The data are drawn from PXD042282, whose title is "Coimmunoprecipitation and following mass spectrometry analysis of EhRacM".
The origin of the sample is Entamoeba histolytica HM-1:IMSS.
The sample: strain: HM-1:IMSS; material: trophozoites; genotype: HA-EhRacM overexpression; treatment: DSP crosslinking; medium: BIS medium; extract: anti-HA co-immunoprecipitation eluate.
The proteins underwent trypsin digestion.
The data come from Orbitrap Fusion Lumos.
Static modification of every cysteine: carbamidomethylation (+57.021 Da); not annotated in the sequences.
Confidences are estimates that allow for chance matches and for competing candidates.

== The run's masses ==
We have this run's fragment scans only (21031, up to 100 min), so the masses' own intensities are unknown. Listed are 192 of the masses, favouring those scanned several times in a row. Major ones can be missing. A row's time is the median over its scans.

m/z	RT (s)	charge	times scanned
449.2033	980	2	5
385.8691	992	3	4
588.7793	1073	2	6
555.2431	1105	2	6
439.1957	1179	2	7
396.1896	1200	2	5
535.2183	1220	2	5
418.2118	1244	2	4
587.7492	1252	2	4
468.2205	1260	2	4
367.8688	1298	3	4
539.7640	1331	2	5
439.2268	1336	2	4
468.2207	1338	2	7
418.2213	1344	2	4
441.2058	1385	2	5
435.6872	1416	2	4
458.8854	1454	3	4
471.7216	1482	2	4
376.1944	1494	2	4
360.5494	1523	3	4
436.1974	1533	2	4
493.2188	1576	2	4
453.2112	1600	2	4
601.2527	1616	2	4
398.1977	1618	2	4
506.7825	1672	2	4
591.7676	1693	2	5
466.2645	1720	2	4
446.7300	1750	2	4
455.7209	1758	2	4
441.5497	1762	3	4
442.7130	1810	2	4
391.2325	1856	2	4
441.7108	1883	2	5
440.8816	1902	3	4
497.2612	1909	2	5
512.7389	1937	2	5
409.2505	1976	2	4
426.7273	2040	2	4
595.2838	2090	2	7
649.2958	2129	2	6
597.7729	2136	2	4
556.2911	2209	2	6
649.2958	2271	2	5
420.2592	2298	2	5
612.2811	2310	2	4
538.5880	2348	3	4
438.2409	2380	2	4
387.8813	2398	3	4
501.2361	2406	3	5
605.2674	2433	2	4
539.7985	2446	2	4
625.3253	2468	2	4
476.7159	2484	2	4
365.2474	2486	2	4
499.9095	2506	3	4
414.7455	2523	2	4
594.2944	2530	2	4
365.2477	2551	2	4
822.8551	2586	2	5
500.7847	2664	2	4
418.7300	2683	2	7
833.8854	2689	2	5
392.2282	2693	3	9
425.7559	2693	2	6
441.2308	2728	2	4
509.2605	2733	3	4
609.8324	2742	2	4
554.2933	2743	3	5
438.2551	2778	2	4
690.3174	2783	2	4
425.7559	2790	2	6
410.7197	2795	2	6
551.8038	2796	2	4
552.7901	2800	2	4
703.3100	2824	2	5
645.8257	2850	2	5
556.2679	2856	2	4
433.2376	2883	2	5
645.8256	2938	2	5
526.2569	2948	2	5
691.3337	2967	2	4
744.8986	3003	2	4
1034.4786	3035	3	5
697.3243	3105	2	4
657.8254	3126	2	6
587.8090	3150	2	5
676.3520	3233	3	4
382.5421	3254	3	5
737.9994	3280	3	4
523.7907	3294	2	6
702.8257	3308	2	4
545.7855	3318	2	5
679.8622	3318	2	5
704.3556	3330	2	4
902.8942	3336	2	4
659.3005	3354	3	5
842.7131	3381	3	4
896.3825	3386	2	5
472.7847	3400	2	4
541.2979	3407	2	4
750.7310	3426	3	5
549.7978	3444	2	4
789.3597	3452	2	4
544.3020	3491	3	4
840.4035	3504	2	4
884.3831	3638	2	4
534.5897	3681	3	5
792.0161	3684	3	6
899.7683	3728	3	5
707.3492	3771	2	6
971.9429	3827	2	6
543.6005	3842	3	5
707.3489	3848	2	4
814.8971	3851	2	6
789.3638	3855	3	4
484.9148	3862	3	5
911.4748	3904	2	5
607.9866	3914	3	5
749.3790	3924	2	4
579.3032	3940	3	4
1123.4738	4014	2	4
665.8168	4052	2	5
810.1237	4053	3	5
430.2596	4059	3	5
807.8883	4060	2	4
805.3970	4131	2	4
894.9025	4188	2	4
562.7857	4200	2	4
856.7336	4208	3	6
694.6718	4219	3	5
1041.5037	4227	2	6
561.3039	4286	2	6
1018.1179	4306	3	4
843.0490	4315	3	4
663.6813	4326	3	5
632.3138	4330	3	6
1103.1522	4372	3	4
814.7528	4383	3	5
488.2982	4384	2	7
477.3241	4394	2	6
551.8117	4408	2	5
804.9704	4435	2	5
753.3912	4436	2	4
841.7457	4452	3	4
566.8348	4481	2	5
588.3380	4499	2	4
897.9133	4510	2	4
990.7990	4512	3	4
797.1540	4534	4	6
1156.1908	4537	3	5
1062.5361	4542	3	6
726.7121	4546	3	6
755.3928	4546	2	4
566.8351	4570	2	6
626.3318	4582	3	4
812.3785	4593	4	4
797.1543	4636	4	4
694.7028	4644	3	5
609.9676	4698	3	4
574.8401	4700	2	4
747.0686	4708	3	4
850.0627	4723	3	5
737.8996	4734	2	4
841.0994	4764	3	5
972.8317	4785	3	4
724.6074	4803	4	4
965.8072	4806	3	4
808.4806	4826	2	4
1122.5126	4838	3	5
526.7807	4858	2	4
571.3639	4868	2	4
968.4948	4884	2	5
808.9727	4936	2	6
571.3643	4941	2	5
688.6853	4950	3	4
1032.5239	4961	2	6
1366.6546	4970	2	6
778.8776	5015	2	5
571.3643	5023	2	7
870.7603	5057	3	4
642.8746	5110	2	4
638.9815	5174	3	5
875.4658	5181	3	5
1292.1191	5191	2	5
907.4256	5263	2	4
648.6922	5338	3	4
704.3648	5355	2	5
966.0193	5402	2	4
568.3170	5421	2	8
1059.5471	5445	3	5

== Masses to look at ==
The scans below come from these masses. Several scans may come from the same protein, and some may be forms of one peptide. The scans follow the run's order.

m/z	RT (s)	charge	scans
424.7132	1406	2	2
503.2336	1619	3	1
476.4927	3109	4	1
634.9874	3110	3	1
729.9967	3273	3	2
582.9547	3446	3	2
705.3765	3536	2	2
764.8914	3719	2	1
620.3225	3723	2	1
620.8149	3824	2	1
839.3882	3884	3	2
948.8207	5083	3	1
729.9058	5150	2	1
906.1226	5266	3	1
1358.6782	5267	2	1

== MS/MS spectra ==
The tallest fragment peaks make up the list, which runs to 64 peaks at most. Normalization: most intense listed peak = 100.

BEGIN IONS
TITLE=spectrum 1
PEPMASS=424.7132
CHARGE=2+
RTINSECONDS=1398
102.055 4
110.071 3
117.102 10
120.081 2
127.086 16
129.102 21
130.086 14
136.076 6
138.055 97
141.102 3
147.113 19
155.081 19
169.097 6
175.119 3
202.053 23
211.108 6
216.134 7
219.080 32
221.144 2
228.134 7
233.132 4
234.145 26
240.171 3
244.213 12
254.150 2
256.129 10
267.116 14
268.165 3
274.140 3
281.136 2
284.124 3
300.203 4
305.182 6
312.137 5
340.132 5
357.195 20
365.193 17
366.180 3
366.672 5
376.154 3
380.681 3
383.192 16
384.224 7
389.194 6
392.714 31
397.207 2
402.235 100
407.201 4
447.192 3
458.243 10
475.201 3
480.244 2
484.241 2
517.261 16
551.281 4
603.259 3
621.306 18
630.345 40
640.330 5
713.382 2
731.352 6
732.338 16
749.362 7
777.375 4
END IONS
Top hit: AM(ox)LDPASK
Estimated confidence: very strong
Other candidates: none in contention
Fragment assignments:
| m/z | ion |
|---|---|
| 129.102 | y1-H2O |
| 130.086 | y1-NH3 |
| 147.113 | y1 |
| 155.081 | b2-CH4SO |
| 216.134 | y2-H2O |
| 219.080 | b2 |
| 234.145 | y2 |
| 256.129 | int. PAS |
| 268.165 | b3-CH4SO |
| 284.124 | int. DPA |
| 305.182 | y3 |
| 357.195 | y7-CH4SO++ |
| 376.154 | int. M(ox)LD |
| 380.681 | y7-NH3++ |
| 383.192 | b4-CH4SO |
| 384.224 | y4-H2O |
| 389.194 | y7++ |
| 392.714 | precursor-CH4SO++ |
| 397.207 | int. LDPA |
| 402.235 | y4 |
| 447.192 | b4 |
| 480.244 | b5-CH4SO |
| 517.261 | y5 |
| 551.281 | b6-CH4SO |
| 630.345 | y6 |
| 713.382 | y7-CH4SO |
| 777.375 | y7 |

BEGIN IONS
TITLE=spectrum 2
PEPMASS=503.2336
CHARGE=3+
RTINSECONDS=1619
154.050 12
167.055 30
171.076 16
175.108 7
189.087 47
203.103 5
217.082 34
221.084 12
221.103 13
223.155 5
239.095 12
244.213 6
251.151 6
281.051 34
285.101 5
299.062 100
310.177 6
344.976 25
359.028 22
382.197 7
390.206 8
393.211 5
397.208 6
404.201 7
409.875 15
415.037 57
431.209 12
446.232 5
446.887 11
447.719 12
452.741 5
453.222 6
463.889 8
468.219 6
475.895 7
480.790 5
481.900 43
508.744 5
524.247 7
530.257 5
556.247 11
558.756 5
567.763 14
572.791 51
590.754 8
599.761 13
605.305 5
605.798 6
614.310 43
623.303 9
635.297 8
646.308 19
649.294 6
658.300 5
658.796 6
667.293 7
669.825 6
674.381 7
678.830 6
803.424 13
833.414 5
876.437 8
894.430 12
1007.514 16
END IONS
Top hit: SEM(ox)HLDRPESYK
Estimated confidence: very strong
Other candidates: none in contention
Fragment assignments:
| m/z | ion |
|---|---|
| 189.087 | a2 |
| 217.082 | b2 |
| 310.177 | y2 |
| 382.197 | y9+++ |
| 390.206 | y6++ |
| 397.208 | y3 |
| 431.209 | y10+++ |
| 447.719 | y7++ |
| 481.900 | precursor-CH4SO+++ |
| 556.247 | b9++ |
| 572.791 | y9++ |
| 590.754 | b10-H2O++ |
| 599.761 | b10++ |
| 614.310 | y10-CH4SO++ |
| 623.303 | y5 |
| 646.308 | y10++ |
| 894.430 | y7 |
| 1007.514 | y8 |

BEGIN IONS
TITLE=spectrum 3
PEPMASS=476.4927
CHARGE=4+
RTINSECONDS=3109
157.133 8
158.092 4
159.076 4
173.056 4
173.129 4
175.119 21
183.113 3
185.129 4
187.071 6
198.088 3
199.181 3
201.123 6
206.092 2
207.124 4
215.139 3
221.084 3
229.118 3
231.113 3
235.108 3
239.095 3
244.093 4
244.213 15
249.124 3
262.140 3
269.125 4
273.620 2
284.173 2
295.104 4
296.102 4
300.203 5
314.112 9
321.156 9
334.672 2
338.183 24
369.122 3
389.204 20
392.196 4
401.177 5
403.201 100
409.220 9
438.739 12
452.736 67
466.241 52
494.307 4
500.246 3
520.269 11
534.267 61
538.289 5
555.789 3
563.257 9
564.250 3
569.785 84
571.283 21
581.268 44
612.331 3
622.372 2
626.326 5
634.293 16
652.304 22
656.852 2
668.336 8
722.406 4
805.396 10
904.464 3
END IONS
Top hit: REDVAPHVYAIADGAYR
Estimated confidence: very strong
Other candidates: none in contention
Fragment assignments:
| m/z | ion |
|---|---|
| 157.133 | int. AI-CO |
| 158.092 | y1-NH3 |
| 159.076 | int. AD-CO |
| 173.056 | int. DG |
| 175.119 | y1 |
| 185.129 | int. AI |
| 187.071 | int. AD |
| 235.108 | int. YA |
| 244.093 | int. ADG |
| 269.125 | b2-NH3 |
| 321.156 | y2-NH3 |
| 334.672 | b6++ |
| 338.183 | y2 |
| 392.196 | y3-NH3 |
| 401.177 | b3 |
| 403.201 | b7++ |
| 409.220 | y3 |
| 452.736 | b8++ |
| 466.241 | y4 |
| 500.246 | b4 |
| 534.267 | b9++ |
| 563.257 | y5-H2O |
| 569.785 | b10++ |
| 571.283 | b5 |
| 581.268 | y5 |
| 626.326 | b11++ |
| 634.293 | y6-H2O |
| 652.304 | y6 |
| 668.336 | b6 |
| 805.396 | b7 |
| 904.464 | b8 |

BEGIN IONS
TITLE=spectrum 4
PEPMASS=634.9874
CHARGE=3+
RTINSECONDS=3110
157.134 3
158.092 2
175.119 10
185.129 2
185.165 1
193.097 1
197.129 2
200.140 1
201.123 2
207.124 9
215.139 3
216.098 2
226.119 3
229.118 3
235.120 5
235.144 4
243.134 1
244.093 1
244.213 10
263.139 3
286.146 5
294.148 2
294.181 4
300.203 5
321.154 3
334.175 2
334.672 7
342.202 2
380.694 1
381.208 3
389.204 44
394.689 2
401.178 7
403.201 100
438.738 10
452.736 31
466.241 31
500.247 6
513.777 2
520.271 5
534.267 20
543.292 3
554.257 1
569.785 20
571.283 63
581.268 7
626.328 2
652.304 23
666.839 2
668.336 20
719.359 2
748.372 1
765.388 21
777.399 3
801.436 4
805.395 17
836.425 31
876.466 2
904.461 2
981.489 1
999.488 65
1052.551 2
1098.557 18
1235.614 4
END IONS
Same neutral mass as scan 3, at another charge and at about the same time. Shared peaks include that scan's b8++, b9++, b10++, b11++, y1, y4, y5 and y6.
Top hit: REDVAPHVYAIADGAYR
Estimated confidence: very strong
Other candidates: none in contention
Fragment assignments:
| m/z | ion |
|---|---|
| 157.134 | int. AI-CO |
| 158.092 | y1-NH3 |
| 175.119 | y1 |
| 185.129 | int. AI |
| 207.124 | int. PH-CO |
| 235.120 | int. PH |
| 235.144 | int. VY-CO |
| 244.093 | int. ADG |
| 263.139 | int. VY |
| 321.154 | y2-NH3 |
| 334.175 | int. VYA |
| 334.672 | b6++ |
| 394.689 | b7-NH3++ |
| 401.178 | b3 |
| 403.201 | b7++ |
| 452.736 | b8++ |
| 466.241 | y4 |
| 500.247 | b4 |
| 534.267 | b9++ |
| 543.292 | a5 |
| 554.257 | b5-NH3 |
| 569.785 | b10++ |
| 571.283 | b5 |
| 581.268 | y5 |
| 626.328 | b11++ |
| 652.304 | y6 |
| 666.839 | y12++ |
| 668.336 | b6 |
| 719.359 | b13++ |
| 765.388 | y7 |
| 777.399 | a7 |
| 805.395 | b7 |
| 836.425 | y8 |
| 876.466 | a8 |
| 904.461 | b8 |
| 999.488 | y9 |
| 1098.557 | y10 |
| 1235.614 | y11 |

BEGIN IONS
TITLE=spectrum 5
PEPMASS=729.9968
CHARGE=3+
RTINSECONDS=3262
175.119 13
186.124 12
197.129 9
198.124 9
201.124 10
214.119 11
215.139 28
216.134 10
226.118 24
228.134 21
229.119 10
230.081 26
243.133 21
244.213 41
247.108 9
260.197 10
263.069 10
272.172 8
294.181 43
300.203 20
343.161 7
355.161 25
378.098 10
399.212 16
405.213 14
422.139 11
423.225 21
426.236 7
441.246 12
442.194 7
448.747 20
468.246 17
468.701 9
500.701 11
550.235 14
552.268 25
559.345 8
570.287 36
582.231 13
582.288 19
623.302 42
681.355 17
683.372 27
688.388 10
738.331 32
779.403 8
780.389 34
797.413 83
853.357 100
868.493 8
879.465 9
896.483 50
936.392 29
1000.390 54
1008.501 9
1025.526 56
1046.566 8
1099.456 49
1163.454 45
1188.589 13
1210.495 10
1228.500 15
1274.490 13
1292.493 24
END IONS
Top hit: KSPQELNVEYM(ox)DDAEEFK
Estimated confidence: very strong
Other candidates: none in contention
Fragment assignments:
| m/z | ion |
|---|---|
| 186.124 | int. NV-CO |
| 198.124 | b2-H2O |
| 201.124 | int. VE-CO |
| 214.119 | int. NV |
| 215.139 | int. EL-CO |
| 216.134 | b2 |
| 226.118 | int. PQ |
| 228.134 | int. LN |
| 229.119 | int. VE |
| 243.133 | int. EL |
| 263.069 | int. M(ox)D |
| 294.181 | y2 |
| 343.161 | int. NVE |
| 355.161 | int. PQE |
| 378.098 | int. M(ox)DD |
| 399.212 | b7++ |
| 405.213 | y3-H2O |
| 423.225 | y3 |
| 441.246 | b4 |
| 442.194 | int. SPQE |
| 448.747 | b8++ |
| 468.246 | int. PQEL |
| 468.701 | y8-CH4SO++ |
| 500.701 | y8++ |
| 550.235 | y9-CH4SO++ |
| 552.268 | y4 |
| 570.287 | b5 |
| 582.231 | y9++ |
| 582.288 | int. PQELN |
| 623.302 | y5 |
| 681.355 | int. PQELNV |
| 683.372 | b6 |
| 738.331 | y6 |
| 779.403 | b7-H2O |
| 780.389 | b7-NH3 |
| 797.413 | b7 |
| 853.357 | y7 |
| 868.493 | a8 |
| 879.465 | b8-NH3 |
| 896.483 | b8 |
| 936.392 | y8-CH4SO |
| 1000.390 | y8 |
| 1008.501 | b9-NH3 |
| 1025.526 | b9 |
| 1099.456 | y9-CH4SO |
| 1163.454 | y9 |
| 1188.589 | b10 |
| 1228.500 | y10-CH4SO |
| 1274.490 | y10-H2O |
| 1292.493 | y10 |

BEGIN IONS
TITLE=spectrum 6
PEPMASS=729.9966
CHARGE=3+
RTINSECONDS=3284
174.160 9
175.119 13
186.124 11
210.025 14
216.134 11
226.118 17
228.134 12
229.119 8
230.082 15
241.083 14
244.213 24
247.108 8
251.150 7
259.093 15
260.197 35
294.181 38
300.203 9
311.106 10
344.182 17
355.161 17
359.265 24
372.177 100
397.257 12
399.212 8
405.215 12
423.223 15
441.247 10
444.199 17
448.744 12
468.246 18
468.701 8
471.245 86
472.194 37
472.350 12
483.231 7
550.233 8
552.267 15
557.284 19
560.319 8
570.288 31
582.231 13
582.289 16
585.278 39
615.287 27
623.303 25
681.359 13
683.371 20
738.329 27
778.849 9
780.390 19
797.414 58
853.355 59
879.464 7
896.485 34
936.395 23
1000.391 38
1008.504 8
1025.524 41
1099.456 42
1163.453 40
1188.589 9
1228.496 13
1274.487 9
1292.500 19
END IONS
Same precursor as scan 5 and at about the same time. The peaks in common include that scan's y4, y5, y6, y7, y8, y9, y9++ and y10.
Top hit: KSPQELNVEYM(ox)DDAEEFK
Estimated confidence: very strong
Other candidates: none in contention
Fragment assignments:
| m/z | ion |
|---|---|
| 216.134 | b2 |
| 226.118 | int. PQ |
| 228.134 | int. LN |
| 229.119 | int. VE |
| 241.083 | int. EE-H2O |
| 259.093 | int. EE |
| 294.181 | y2 |
| 311.106 | int. YM(ox) |
| 355.161 | int. PQE |
| 399.212 | b7++ |
| 405.215 | y3-H2O |
| 423.223 | y3 |
| 441.247 | b4 |
| 448.744 | b8++ |
| 468.246 | int. PQEL |
| 550.233 | y9-CH4SO++ |
| 552.267 | y4 |
| 570.288 | b5 |
| 582.231 | y9++ |
| 582.289 | int. PQELN |
| 623.303 | y5 |
| 681.359 | int. PQELNV |
| 683.371 | b6 |
| 738.329 | y6 |
| 780.390 | b7-NH3 |
| 797.414 | b7 |
| 853.355 | y7 |
| 879.464 | b8-NH3 |
| 896.485 | b8 |
| 936.395 | y8-CH4SO |
| 1000.391 | y8 |
| 1008.504 | b9-NH3 |
| 1025.524 | b9 |
| 1099.456 | y9-CH4SO |
| 1163.453 | y9 |
| 1188.589 | b10 |
| 1228.496 | y10-CH4SO |
| 1274.487 | y10-H2O |
| 1292.500 | y10 |

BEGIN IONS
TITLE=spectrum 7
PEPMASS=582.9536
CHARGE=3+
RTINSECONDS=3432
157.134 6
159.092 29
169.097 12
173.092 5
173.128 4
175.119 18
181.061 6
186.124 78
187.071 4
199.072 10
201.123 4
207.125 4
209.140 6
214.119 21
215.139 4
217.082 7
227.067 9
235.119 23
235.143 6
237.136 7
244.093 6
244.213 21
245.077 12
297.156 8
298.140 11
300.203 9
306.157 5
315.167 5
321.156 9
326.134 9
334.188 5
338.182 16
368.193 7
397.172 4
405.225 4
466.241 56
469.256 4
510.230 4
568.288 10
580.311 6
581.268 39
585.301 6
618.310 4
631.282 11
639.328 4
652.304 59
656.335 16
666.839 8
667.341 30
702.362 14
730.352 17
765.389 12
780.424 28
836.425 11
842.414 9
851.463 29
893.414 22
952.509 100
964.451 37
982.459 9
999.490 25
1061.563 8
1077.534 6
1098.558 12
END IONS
Against scan 4, this peptide measures about 156.10 Da lighter. The peaks in common include scan 4's y4, y5, y6, y7, y8, y9, y10 and y12++. Moved by the same mass: that scan's b3 to 245.077 (b2 here).
Top hit: EDVAPHVYAIADGAYR
Estimated confidence: very strong
Other candidates: none in contention
Fragment assignments:
| m/z | ion |
|---|---|
| 169.097 | int. AP |
| 175.119 | y1 |
| 187.071 | int. AD |
| 207.125 | int. PH-CO |
| 209.140 | int. HV-CO |
| 217.082 | a2 |
| 227.067 | b2-H2O |
| 235.119 | int. PH |
| 237.136 | int. HV |
| 244.093 | int. ADG |
| 245.077 | b2 |
| 306.157 | int. APH |
| 321.156 | y2-NH3 |
| 326.134 | b3-H2O |
| 334.188 | int. PHV |
| 338.182 | y2 |
| 397.172 | b4-H2O |
| 405.225 | int. VAPH |
| 466.241 | y4 |
| 568.288 | int. PHVYA |
| 581.268 | y5 |
| 618.310 | y11++ |
| 631.282 | b6-H2O |
| 652.304 | y6 |
| 666.839 | y12++ |
| 702.362 | y13++ |
| 730.352 | b7-H2O |
| 765.389 | y7 |
| 836.425 | y8 |
| 893.414 | b8-H2O |
| 964.451 | b9-H2O |
| 982.459 | b9 |
| 999.490 | y9 |
| 1077.534 | b10-H2O |
| 1098.558 | y10 |
Likely co-fragmented peptide: NVTALSLEYR, 2+, precursor 583.32. Ions: b2 214.119, b3 315.167, y4 580.311, y5 667.341, y6 780.424, y7 851.463, y8 952.509

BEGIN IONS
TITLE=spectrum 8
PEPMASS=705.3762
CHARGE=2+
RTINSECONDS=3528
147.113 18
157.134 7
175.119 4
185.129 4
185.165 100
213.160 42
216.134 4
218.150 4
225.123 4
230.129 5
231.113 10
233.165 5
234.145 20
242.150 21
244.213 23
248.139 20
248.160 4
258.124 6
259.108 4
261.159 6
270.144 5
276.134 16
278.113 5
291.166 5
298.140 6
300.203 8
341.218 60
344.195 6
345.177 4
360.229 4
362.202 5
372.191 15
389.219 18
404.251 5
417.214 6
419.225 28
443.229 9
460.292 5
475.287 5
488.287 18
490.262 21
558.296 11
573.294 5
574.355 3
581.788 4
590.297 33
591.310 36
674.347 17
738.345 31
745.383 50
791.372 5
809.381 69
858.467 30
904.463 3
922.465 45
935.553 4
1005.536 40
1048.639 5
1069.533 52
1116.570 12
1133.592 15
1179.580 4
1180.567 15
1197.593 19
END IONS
Top hit: VIQFLAM(ox)TAGQSK
Estimated confidence: very strong
Other candidates: none in contention
Fragment assignments:
| m/z | ion |
|---|---|
| 147.113 | y1 |
| 157.134 | int. LA-CO |
| 185.129 | int. LA |
| 185.165 | a2 |
| 213.160 | b2 |
| 216.134 | y2-H2O |
| 233.165 | int. FL-CO |
| 234.145 | y2 |
| 242.150 | int. IQ |
| 248.139 | int. QF-CO |
| 261.159 | int. FL |
| 276.134 | int. QF |
| 341.218 | b3 |
| 344.195 | y3-H2O |
| 345.177 | y3-NH3 |
| 362.202 | y3 |
| 389.219 | int. IQF |
| 419.225 | y4 |
| 460.292 | a4 |
| 488.287 | b4 |
| 490.262 | y5 |
| 573.294 | y6-H2O |
| 590.297 | y11-H2O++ |
| 591.310 | y6 |
| 674.347 | y7-CH4SO |
| 738.345 | y7 |
| 745.383 | y8-CH4SO |
| 791.372 | y8-H2O |
| 809.381 | y8 |
| 858.467 | y9-CH4SO |
| 904.463 | y9-H2O |
| 922.465 | y9 |
| 1005.536 | y10-CH4SO |
| 1069.533 | y10 |
| 1133.592 | y11-CH4SO |
| 1179.580 | y11-H2O |
| 1180.567 | y11-NH3 |
| 1197.593 | y11 |

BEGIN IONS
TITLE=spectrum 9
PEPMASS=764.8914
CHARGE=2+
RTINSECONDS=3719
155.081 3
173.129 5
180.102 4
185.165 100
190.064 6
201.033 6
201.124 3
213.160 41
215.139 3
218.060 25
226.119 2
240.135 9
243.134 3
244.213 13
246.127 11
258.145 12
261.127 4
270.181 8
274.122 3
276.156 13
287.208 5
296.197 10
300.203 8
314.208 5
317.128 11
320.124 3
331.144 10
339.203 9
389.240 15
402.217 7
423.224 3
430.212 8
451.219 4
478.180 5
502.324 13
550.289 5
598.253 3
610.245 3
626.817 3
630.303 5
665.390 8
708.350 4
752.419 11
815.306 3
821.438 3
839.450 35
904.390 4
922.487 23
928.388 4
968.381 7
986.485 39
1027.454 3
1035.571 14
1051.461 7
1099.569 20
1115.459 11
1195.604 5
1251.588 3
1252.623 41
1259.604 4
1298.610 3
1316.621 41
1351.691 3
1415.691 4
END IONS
Top hit: IVGCIM(ox)SSYLLEK
Estimated confidence: very strong
Other candidates: none in contention
Fragment assignments:
| m/z | ion |
|---|---|
| 185.165 | a2 |
| 190.064 | int. GC-CO |
| 213.160 | b2 |
| 215.139 | int. LE-CO |
| 218.060 | int. GC |
| 243.134 | int. LE |
| 246.127 | int. CI-CO |
| 258.145 | y2-H2O |
| 261.127 | int. IM(ox) |
| 270.181 | b3 |
| 274.122 | int. CI |
| 276.156 | y2 |
| 317.128 | int. VGC |
| 331.144 | int. GCI |
| 389.240 | y3 |
| 402.217 | a4 |
| 430.212 | b4 |
| 451.219 | int. SSYL |
| 478.180 | int. GCIM(ox) |
| 502.324 | y4 |
| 550.289 | y9++ |
| 630.303 | y10++ |
| 665.390 | y5 |
| 708.350 | y12++ |
| 752.419 | y6 |
| 821.438 | y7-H2O |
| 839.450 | y7 |
| 922.487 | y8-CH4SO |
| 986.485 | y8 |
| 1027.454 | b9 |
| 1035.571 | y9-CH4SO |
| 1099.569 | y9 |
| 1195.604 | y10-CH4SO |
| 1252.623 | y11-CH4SO |
| 1259.604 | y10 |
| 1298.610 | y11-H2O |
| 1316.621 | y11 |
| 1351.691 | y12-CH4SO |
| 1415.691 | y12 |

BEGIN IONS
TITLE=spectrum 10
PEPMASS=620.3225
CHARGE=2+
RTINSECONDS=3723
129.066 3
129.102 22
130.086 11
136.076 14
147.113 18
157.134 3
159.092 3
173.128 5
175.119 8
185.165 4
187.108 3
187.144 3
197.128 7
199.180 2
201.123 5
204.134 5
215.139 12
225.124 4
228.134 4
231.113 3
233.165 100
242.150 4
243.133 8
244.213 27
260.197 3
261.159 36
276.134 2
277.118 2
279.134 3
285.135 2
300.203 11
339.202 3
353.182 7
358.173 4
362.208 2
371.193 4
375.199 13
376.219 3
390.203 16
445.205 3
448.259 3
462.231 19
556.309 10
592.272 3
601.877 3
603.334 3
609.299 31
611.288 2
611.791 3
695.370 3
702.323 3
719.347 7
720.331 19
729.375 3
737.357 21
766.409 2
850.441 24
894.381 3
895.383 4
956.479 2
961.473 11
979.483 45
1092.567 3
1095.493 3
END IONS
Top hit: FIEIQFSNGGK
Estimated confidence: very strong
Other candidates: none in contention
Fragment assignments:
| m/z | ion |
|---|---|
| 129.102 | y1-H2O |
| 130.086 | y1-NH3 |
| 147.113 | y1 |
| 187.108 | y2-NH3 |
| 204.134 | y2 |
| 215.139 | int. IE-CO |
| 225.124 | int. IE-H2O |
| 233.165 | a2 |
| 242.150 | int. IQ |
| 243.133 | int. IE |
| 261.159 | b2 |
| 276.134 | int. QF |
| 353.182 | int. EIQ-H2O |
| 358.173 | y4-NH3 |
| 362.208 | a3 |
| 371.193 | int. EIQ |
| 375.199 | y4 |
| 390.203 | b3 |
| 445.205 | y5-NH3 |
| 462.231 | y5 |
| 592.272 | y6-NH3 |
| 609.299 | y6 |
| 719.347 | y7-H2O |
| 720.331 | y7-NH3 |
| 737.357 | y7 |
| 850.441 | y8 |
| 961.473 | b8-H2O |
| 979.483 | b8 |
| 1092.567 | y10 |

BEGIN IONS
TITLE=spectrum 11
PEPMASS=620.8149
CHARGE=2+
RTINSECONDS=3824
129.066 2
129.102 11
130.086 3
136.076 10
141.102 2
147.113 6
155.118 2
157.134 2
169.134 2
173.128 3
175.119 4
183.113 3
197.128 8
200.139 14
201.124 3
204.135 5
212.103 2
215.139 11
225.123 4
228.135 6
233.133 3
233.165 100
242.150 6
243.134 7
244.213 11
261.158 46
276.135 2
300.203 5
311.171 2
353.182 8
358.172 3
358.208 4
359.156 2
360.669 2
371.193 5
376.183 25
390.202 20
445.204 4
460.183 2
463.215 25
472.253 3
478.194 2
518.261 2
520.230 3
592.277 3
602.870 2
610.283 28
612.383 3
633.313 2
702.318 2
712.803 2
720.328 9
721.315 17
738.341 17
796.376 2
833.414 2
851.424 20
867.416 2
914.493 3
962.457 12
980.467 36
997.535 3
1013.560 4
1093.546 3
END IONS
Compared with scan 10, this peptide measures about 0.98 Da heavier. Shared peaks include scan 10's b2, b3, y1 and y2. Shifted by that mass: that scan's b8 to 980.467, y4 to 376.183, y5 to 463.215, y6 to 610.283, y7 to 738.341.
Top hit: FIEIQFSN(deam)GGK
Estimated confidence: moderate
Other candidates: none in contention
Fragment assignments:
| m/z | ion |
|---|---|
| 129.102 | y1-H2O |
| 130.086 | y1-NH3 |
| 147.113 | y1 |
| 204.135 | y2 |
| 215.139 | int. IE-CO |
| 225.123 | int. IE-H2O |
| 233.165 | a2 |
| 242.150 | int. IQ |
| 243.134 | int. IE |
| 261.158 | b2 |
| 276.135 | int. QF |
| 353.182 | int. EIQ-H2O |
| 358.172 | y4-H2O |
| 359.156 | y4-NH3 |
| 360.669 | y7-H2O++ |
| 371.193 | int. EIQ |
| 376.183 | y4 |
| 390.202 | b3 |
| 445.204 | y5-H2O |
| 463.215 | y5 |
| 478.194 | int. QFSN(deam) |
| 518.261 | int. EIQF |
| 592.277 | y6-H2O |
| 610.283 | y6 |
| 720.328 | y7-H2O |
| 721.315 | y7-NH3 |
| 738.341 | y7 |
| 833.414 | y8-H2O |
| 851.424 | y8 |
| 962.457 | b8-H2O |
| 980.467 | b8 |
| 1093.546 | y10 |

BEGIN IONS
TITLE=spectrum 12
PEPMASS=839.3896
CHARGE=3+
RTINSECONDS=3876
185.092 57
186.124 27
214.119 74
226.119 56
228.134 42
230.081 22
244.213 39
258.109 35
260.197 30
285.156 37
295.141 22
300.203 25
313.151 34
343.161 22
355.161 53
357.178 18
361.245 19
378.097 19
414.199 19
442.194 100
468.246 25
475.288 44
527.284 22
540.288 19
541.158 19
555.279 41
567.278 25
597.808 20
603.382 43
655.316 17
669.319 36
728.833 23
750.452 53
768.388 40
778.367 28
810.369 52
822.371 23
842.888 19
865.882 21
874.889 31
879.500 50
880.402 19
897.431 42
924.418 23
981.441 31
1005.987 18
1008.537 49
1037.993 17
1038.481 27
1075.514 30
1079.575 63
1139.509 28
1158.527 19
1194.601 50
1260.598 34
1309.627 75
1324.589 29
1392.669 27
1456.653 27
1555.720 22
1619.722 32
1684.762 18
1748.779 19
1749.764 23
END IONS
Top hit: SPQELNVEYM(ox)DDAEEFKNTIK
Estimated confidence: very strong
Other candidates: none in contention
Fragment assignments:
| m/z | ion |
|---|---|
| 185.092 | b2 |
| 186.124 | int. NV-CO |
| 214.119 | int. NV |
| 226.119 | int. PQ |
| 228.134 | int. LN |
| 258.109 | int. QE |
| 260.197 | y2 |
| 285.156 | a3 |
| 295.141 | b3-H2O |
| 313.151 | b3 |
| 343.161 | int. NVE |
| 355.161 | int. PQE |
| 357.178 | int. ELN |
| 361.245 | y3 |
| 378.097 | int. M(ox)DD |
| 414.199 | a4 |
| 442.194 | b4 |
| 468.246 | int. PQEL |
| 475.288 | y4 |
| 527.284 | a5 |
| 540.288 | y9++ |
| 541.158 | int. YM(ox)DD |
| 555.279 | b5 |
| 597.808 | y10++ |
| 603.382 | y5 |
| 655.316 | y11++ |
| 669.319 | b6 |
| 728.833 | y12++ |
| 750.452 | y6 |
| 768.388 | b7 |
| 778.367 | y13-CH4SO++ |
| 810.369 | y13++ |
| 842.888 | y14-CH4SO++ |
| 865.882 | y14-H2O++ |
| 874.889 | y14++ |
| 879.500 | y7 |
| 880.402 | b8-NH3 |
| 897.431 | b8 |
| 924.418 | y15++ |
| 981.441 | y16++ |
| 1005.987 | y17-CH4SO++ |
| 1008.537 | y8 |
| 1037.993 | y17++ |
| 1079.575 | y9 |
| 1194.601 | y10 |
| 1309.627 | y11 |
| 1392.669 | y12-CH4SO |
| 1456.653 | y12 |
| 1555.720 | y13-CH4SO |
| 1619.722 | y13 |
| 1684.762 | y14-CH4SO |
| 1748.779 | y14 |

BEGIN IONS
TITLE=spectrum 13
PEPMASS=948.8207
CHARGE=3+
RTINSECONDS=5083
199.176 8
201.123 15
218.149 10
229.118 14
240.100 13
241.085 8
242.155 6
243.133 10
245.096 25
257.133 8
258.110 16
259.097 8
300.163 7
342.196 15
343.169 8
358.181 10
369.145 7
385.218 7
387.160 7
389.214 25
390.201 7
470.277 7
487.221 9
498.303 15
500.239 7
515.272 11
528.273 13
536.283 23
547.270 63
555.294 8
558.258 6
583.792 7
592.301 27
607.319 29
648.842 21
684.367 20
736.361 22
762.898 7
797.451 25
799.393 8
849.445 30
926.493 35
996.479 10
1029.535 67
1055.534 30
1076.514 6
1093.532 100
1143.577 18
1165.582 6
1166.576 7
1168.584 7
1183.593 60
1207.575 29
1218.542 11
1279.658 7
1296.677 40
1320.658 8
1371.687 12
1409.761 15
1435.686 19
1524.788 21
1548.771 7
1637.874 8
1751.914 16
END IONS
Top hit: KAGQLGELEEQLIDLNPM(ox)LEAFGNAK
Estimated confidence: very strong
Other candidates: none in contention
Fragment assignments:
| m/z | ion |
|---|---|
| 201.123 | y2-NH3 |
| 218.149 | y2 |
| 229.118 | int. ID |
| 243.133 | int. EL |
| 245.096 | int. PM(ox) |
| 258.110 | int. EQ |
| 358.181 | int. PM(ox)L |
| 385.218 | b4 |
| 389.214 | y4 |
| 487.221 | int. PM(ox)LE |
| 498.303 | b5 |
| 515.272 | y10-CH4SO++ |
| 528.273 | b10++ |
| 536.283 | y5 |
| 547.270 | y10++ |
| 558.258 | int. PM(ox)LEA |
| 583.792 | b11-NH3++ |
| 592.301 | b11++ |
| 607.319 | y6 |
| 648.842 | b12++ |
| 684.367 | b7 |
| 736.361 | y7 |
| 762.898 | b14++ |
| 797.451 | b8 |
| 849.445 | y8 |
| 926.493 | b9 |
| 996.479 | y9 |
| 1029.535 | y10-CH4SO |
| 1055.534 | b10 |
| 1076.514 | y10-NH3 |
| 1093.532 | y10 |
| 1143.577 | y11-CH4SO |
| 1165.582 | b11-H2O |
| 1166.576 | b11-NH3 |
| 1183.593 | b11 |
| 1207.575 | y11 |
| 1279.658 | b12-NH3 |
| 1296.677 | b12 |
| 1320.658 | y12 |
| 1371.687 | y13-CH4SO |
| 1409.761 | b13 |
| 1435.686 | y13 |
| 1524.788 | b14 |
| 1548.771 | y14 |
| 1637.874 | b15 |
| 1751.914 | b16 |

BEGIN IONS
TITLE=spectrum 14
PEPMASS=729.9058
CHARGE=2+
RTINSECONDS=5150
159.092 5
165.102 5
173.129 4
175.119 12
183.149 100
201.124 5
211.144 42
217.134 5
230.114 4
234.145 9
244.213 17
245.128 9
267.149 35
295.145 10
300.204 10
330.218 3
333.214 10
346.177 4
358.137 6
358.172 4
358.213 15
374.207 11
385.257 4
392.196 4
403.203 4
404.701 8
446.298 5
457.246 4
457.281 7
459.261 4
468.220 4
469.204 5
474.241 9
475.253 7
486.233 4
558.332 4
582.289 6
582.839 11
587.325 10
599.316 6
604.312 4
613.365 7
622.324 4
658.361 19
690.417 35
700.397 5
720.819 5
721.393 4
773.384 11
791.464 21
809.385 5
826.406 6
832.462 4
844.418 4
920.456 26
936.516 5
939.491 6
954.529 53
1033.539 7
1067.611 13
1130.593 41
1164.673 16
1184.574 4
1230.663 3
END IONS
Top hit: FFPIYTPFIVSK
Estimated confidence: very strong
Other candidates: none in contention
Fragment assignments:
| m/z | ion |
|---|---|
| 234.145 | y2 |
| 267.149 | a2 |
| 295.145 | b2 |
| 333.214 | y3 |
| 346.177 | int. TPF |
| 358.213 | int. FPI |
| 374.207 | int. PIY |
| 392.196 | b3 |
| 446.298 | y4 |
| 457.281 | int. PFIV |
| 459.261 | int. TPFI |
| 475.253 | int. PIYT |
| 582.839 | y10++ |
| 690.417 | y6 |
| 721.393 | precursor-NH3++ |
| 791.464 | y7 |
| 936.516 | y8-H2O |
| 954.529 | y8 |
| 1067.611 | y9 |
| 1164.673 | y10 |

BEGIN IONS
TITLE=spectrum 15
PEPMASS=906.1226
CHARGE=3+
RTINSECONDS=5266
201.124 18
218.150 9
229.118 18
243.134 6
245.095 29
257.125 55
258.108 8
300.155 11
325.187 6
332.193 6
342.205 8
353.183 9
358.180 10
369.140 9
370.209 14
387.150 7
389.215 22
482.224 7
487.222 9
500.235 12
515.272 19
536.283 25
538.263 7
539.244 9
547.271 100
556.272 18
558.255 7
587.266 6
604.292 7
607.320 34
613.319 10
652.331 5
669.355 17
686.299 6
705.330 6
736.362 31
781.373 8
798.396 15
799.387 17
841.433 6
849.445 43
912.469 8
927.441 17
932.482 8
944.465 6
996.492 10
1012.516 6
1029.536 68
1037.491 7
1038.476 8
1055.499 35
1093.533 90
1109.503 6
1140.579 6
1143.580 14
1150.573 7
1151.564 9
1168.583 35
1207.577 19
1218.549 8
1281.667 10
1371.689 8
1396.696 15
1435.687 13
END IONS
Relative to scan 13, the neutral mass is about 128.09 Da lighter. The peaks in common include that scan's y5, y6, y7, y8, y10, y10++, y11 and y13. Shifted by that mass: that scan's b4 to 257.125 (b3 here), b5 to 370.209 (b4 here), b7 to 556.272 (b6 here), b8 to 669.355 (b7 here), b9 to 798.396 (b8 here).
Top hit: AGQLGELEEQLIDLNPM(ox)LEAFGNAK
Estimated confidence: very strong
Other candidates: none in contention
Fragment assignments:
| m/z | ion |
|---|---|
| 201.124 | y2-NH3 |
| 218.150 | y2 |
| 229.118 | int. ID |
| 243.134 | int. EL |
| 245.095 | int. PM(ox) |
| 257.125 | b3 |
| 258.108 | int. EQ |
| 300.155 | int. LGE |
| 325.187 | int. LNP |
| 332.193 | y3 |
| 342.205 | int. LID |
| 353.183 | b4-NH3 |
| 358.180 | int. PM(ox)L |
| 369.140 | int. EEQ-H2O |
| 370.209 | b4 |
| 387.150 | int. EEQ |
| 389.215 | y4 |
| 487.222 | int. PM(ox)LE |
| 500.235 | int. LEEQ |
| 515.272 | y10-CH4SO++ |
| 536.283 | y5 |
| 538.263 | b6-H2O |
| 539.244 | b6-NH3 |
| 547.271 | y10++ |
| 556.272 | b6 |
| 604.292 | y11++ |
| 607.320 | y6 |
| 652.331 | b7-NH3 |
| 669.355 | b7 |
| 705.330 | int. PM(ox)LEAF |
| 736.362 | y7 |
| 781.373 | b8-NH3 |
| 798.396 | b8 |
| 849.445 | y8 |
| 927.441 | b9 |
| 932.482 | y9-CH4SO |
| 1029.536 | y10-CH4SO |
| 1037.491 | b10-H2O |
| 1038.476 | b10-NH3 |
| 1055.499 | b10 |
| 1093.533 | y10 |
| 1143.580 | y11-CH4SO |
| 1150.573 | b11-H2O |
| 1151.564 | b11-NH3 |
| 1168.583 | b11 |
| 1207.577 | y11 |
| 1281.667 | b12 |
| 1371.689 | y13-CH4SO |
| 1396.696 | b13 |
| 1435.687 | y13 |

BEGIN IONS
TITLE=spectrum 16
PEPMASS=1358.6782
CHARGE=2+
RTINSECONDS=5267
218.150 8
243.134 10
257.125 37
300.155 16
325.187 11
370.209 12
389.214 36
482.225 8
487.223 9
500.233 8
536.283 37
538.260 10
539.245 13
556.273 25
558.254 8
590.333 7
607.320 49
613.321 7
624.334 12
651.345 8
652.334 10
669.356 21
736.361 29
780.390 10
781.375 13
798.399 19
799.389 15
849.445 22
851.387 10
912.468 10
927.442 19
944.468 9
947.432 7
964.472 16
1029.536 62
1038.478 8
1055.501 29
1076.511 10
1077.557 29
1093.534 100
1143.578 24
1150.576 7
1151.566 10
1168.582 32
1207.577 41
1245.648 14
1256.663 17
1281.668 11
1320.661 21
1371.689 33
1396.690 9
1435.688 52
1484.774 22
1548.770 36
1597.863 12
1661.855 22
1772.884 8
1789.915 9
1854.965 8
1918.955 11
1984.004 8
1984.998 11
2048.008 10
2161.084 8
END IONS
The same neutral mass as scan 15, at another charge and at about the same time. Shared peaks include that scan's y4, y5, y6, y7, y8, y10, y11 and y13.
Top hit: AGQLGELEEQLIDLNPM(ox)LEAFGNAK
Estimated confidence: very strong
Other candidates: none in contention
Fragment assignments:
| m/z | ion |
|---|---|
| 218.150 | y2 |
| 243.134 | int. EL |
| 257.125 | b3 |
| 300.155 | int. LGE |
| 325.187 | int. LNP |
| 370.209 | b4 |
| 389.214 | y4 |
| 487.223 | int. PM(ox)LE |
| 500.233 | int. LEEQ |
| 536.283 | y5 |
| 538.260 | b6-H2O |
| 539.245 | b6-NH3 |
| 556.273 | b6 |
| 607.320 | y6 |
| 651.345 | b7-H2O |
| 652.334 | b7-NH3 |
| 669.356 | b7 |
| 736.361 | y7 |
| 780.390 | b8-H2O |
| 781.375 | b8-NH3 |
| 798.399 | b8 |
| 849.445 | y8 |
| 927.442 | b9 |
| 1029.536 | y10-CH4SO |
| 1038.478 | b10-NH3 |
| 1055.501 | b10 |
| 1076.511 | y10-NH3 |
| 1093.534 | y10 |
| 1143.578 | y11-CH4SO |
| 1150.576 | b11-H2O |
| 1151.566 | b11-NH3 |
| 1168.582 | b11 |
| 1207.577 | y11 |
| 1256.663 | y12-CH4SO |
| 1281.668 | b12 |
| 1320.661 | y12 |
| 1371.689 | y13-CH4SO |
| 1396.690 | b13 |
| 1435.688 | y13 |
| 1484.774 | y14-CH4SO |
| 1548.770 | y14 |
| 1597.863 | y15-CH4SO |
| 1661.855 | y15 |
| 1772.884 | y16-NH3 |
| 1789.915 | y16 |
| 1854.965 | y17-CH4SO |
| 1918.955 | y17 |
| 1984.004 | y18-CH4SO |
| 1984.998 | y18-CH4SO 13C |
| 2048.008 | y18 |
| 2161.084 | y19 |

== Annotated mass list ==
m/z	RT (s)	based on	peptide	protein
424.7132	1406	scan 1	AM(ox)LDPASK	Myosin heavy chain (C4LU72)
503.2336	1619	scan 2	SEM(ox)HLDRPESYK	Myosin heavy chain (C4LU72)
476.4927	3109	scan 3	REDVAPHVYAIADGAYR	Myosin heavy chain (C4LU72)
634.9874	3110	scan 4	REDVAPHVYAIADGAYR	Myosin heavy chain (C4LU72)
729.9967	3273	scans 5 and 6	KSPQELNVEYM(ox)DDAEEFK	Myosin heavy chain (C4LU72)
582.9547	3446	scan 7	EDVAPHVYAIADGAYR	Myosin heavy chain (C4LU72)
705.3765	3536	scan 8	VIQFLAM(ox)TAGQSK	Myosin heavy chain (C4LU72)
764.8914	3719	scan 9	IVGCIM(ox)SSYLLEK	Myosin heavy chain (C4LU72)
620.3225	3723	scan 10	FIEIQFSNGGK	Myosin heavy chain (C4LU72)
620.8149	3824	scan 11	FIEIQFSN(deam)GGK (uncertain)	Myosin heavy chain (C4LU72), if the peptide is right
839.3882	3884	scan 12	SPQELNVEYM(ox)DDAEEFKNTIK	Myosin heavy chain (C4LU72)
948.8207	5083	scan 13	KAGQLGELEEQLIDLNPM(ox)LEAFGNAK	Myosin heavy chain (C4LU72)
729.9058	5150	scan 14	FFPIYTPFIVSK	Myosin heavy chain (C4LU72)
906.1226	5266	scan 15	AGQLGELEEQLIDLNPM(ox)LEAFGNAK	Myosin heavy chain (C4LU72)
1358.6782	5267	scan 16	AGQLGELEEQLIDLNPM(ox)LEAFGNAK	Myosin heavy chain (C4LU72)

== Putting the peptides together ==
- Scans 1, 2, 3, 4, 5, 6, 7, 8, 9, 10, 12, 13, 14, 15 and 16: 12 peptides of Myosin heavy chain (EHI_110180, C4LU72). These scans cover residues 145-156, 162-186, 209-247, 260-283, 312-323 and 330-351 of its 2151 residues. Scan 11 may belong here too.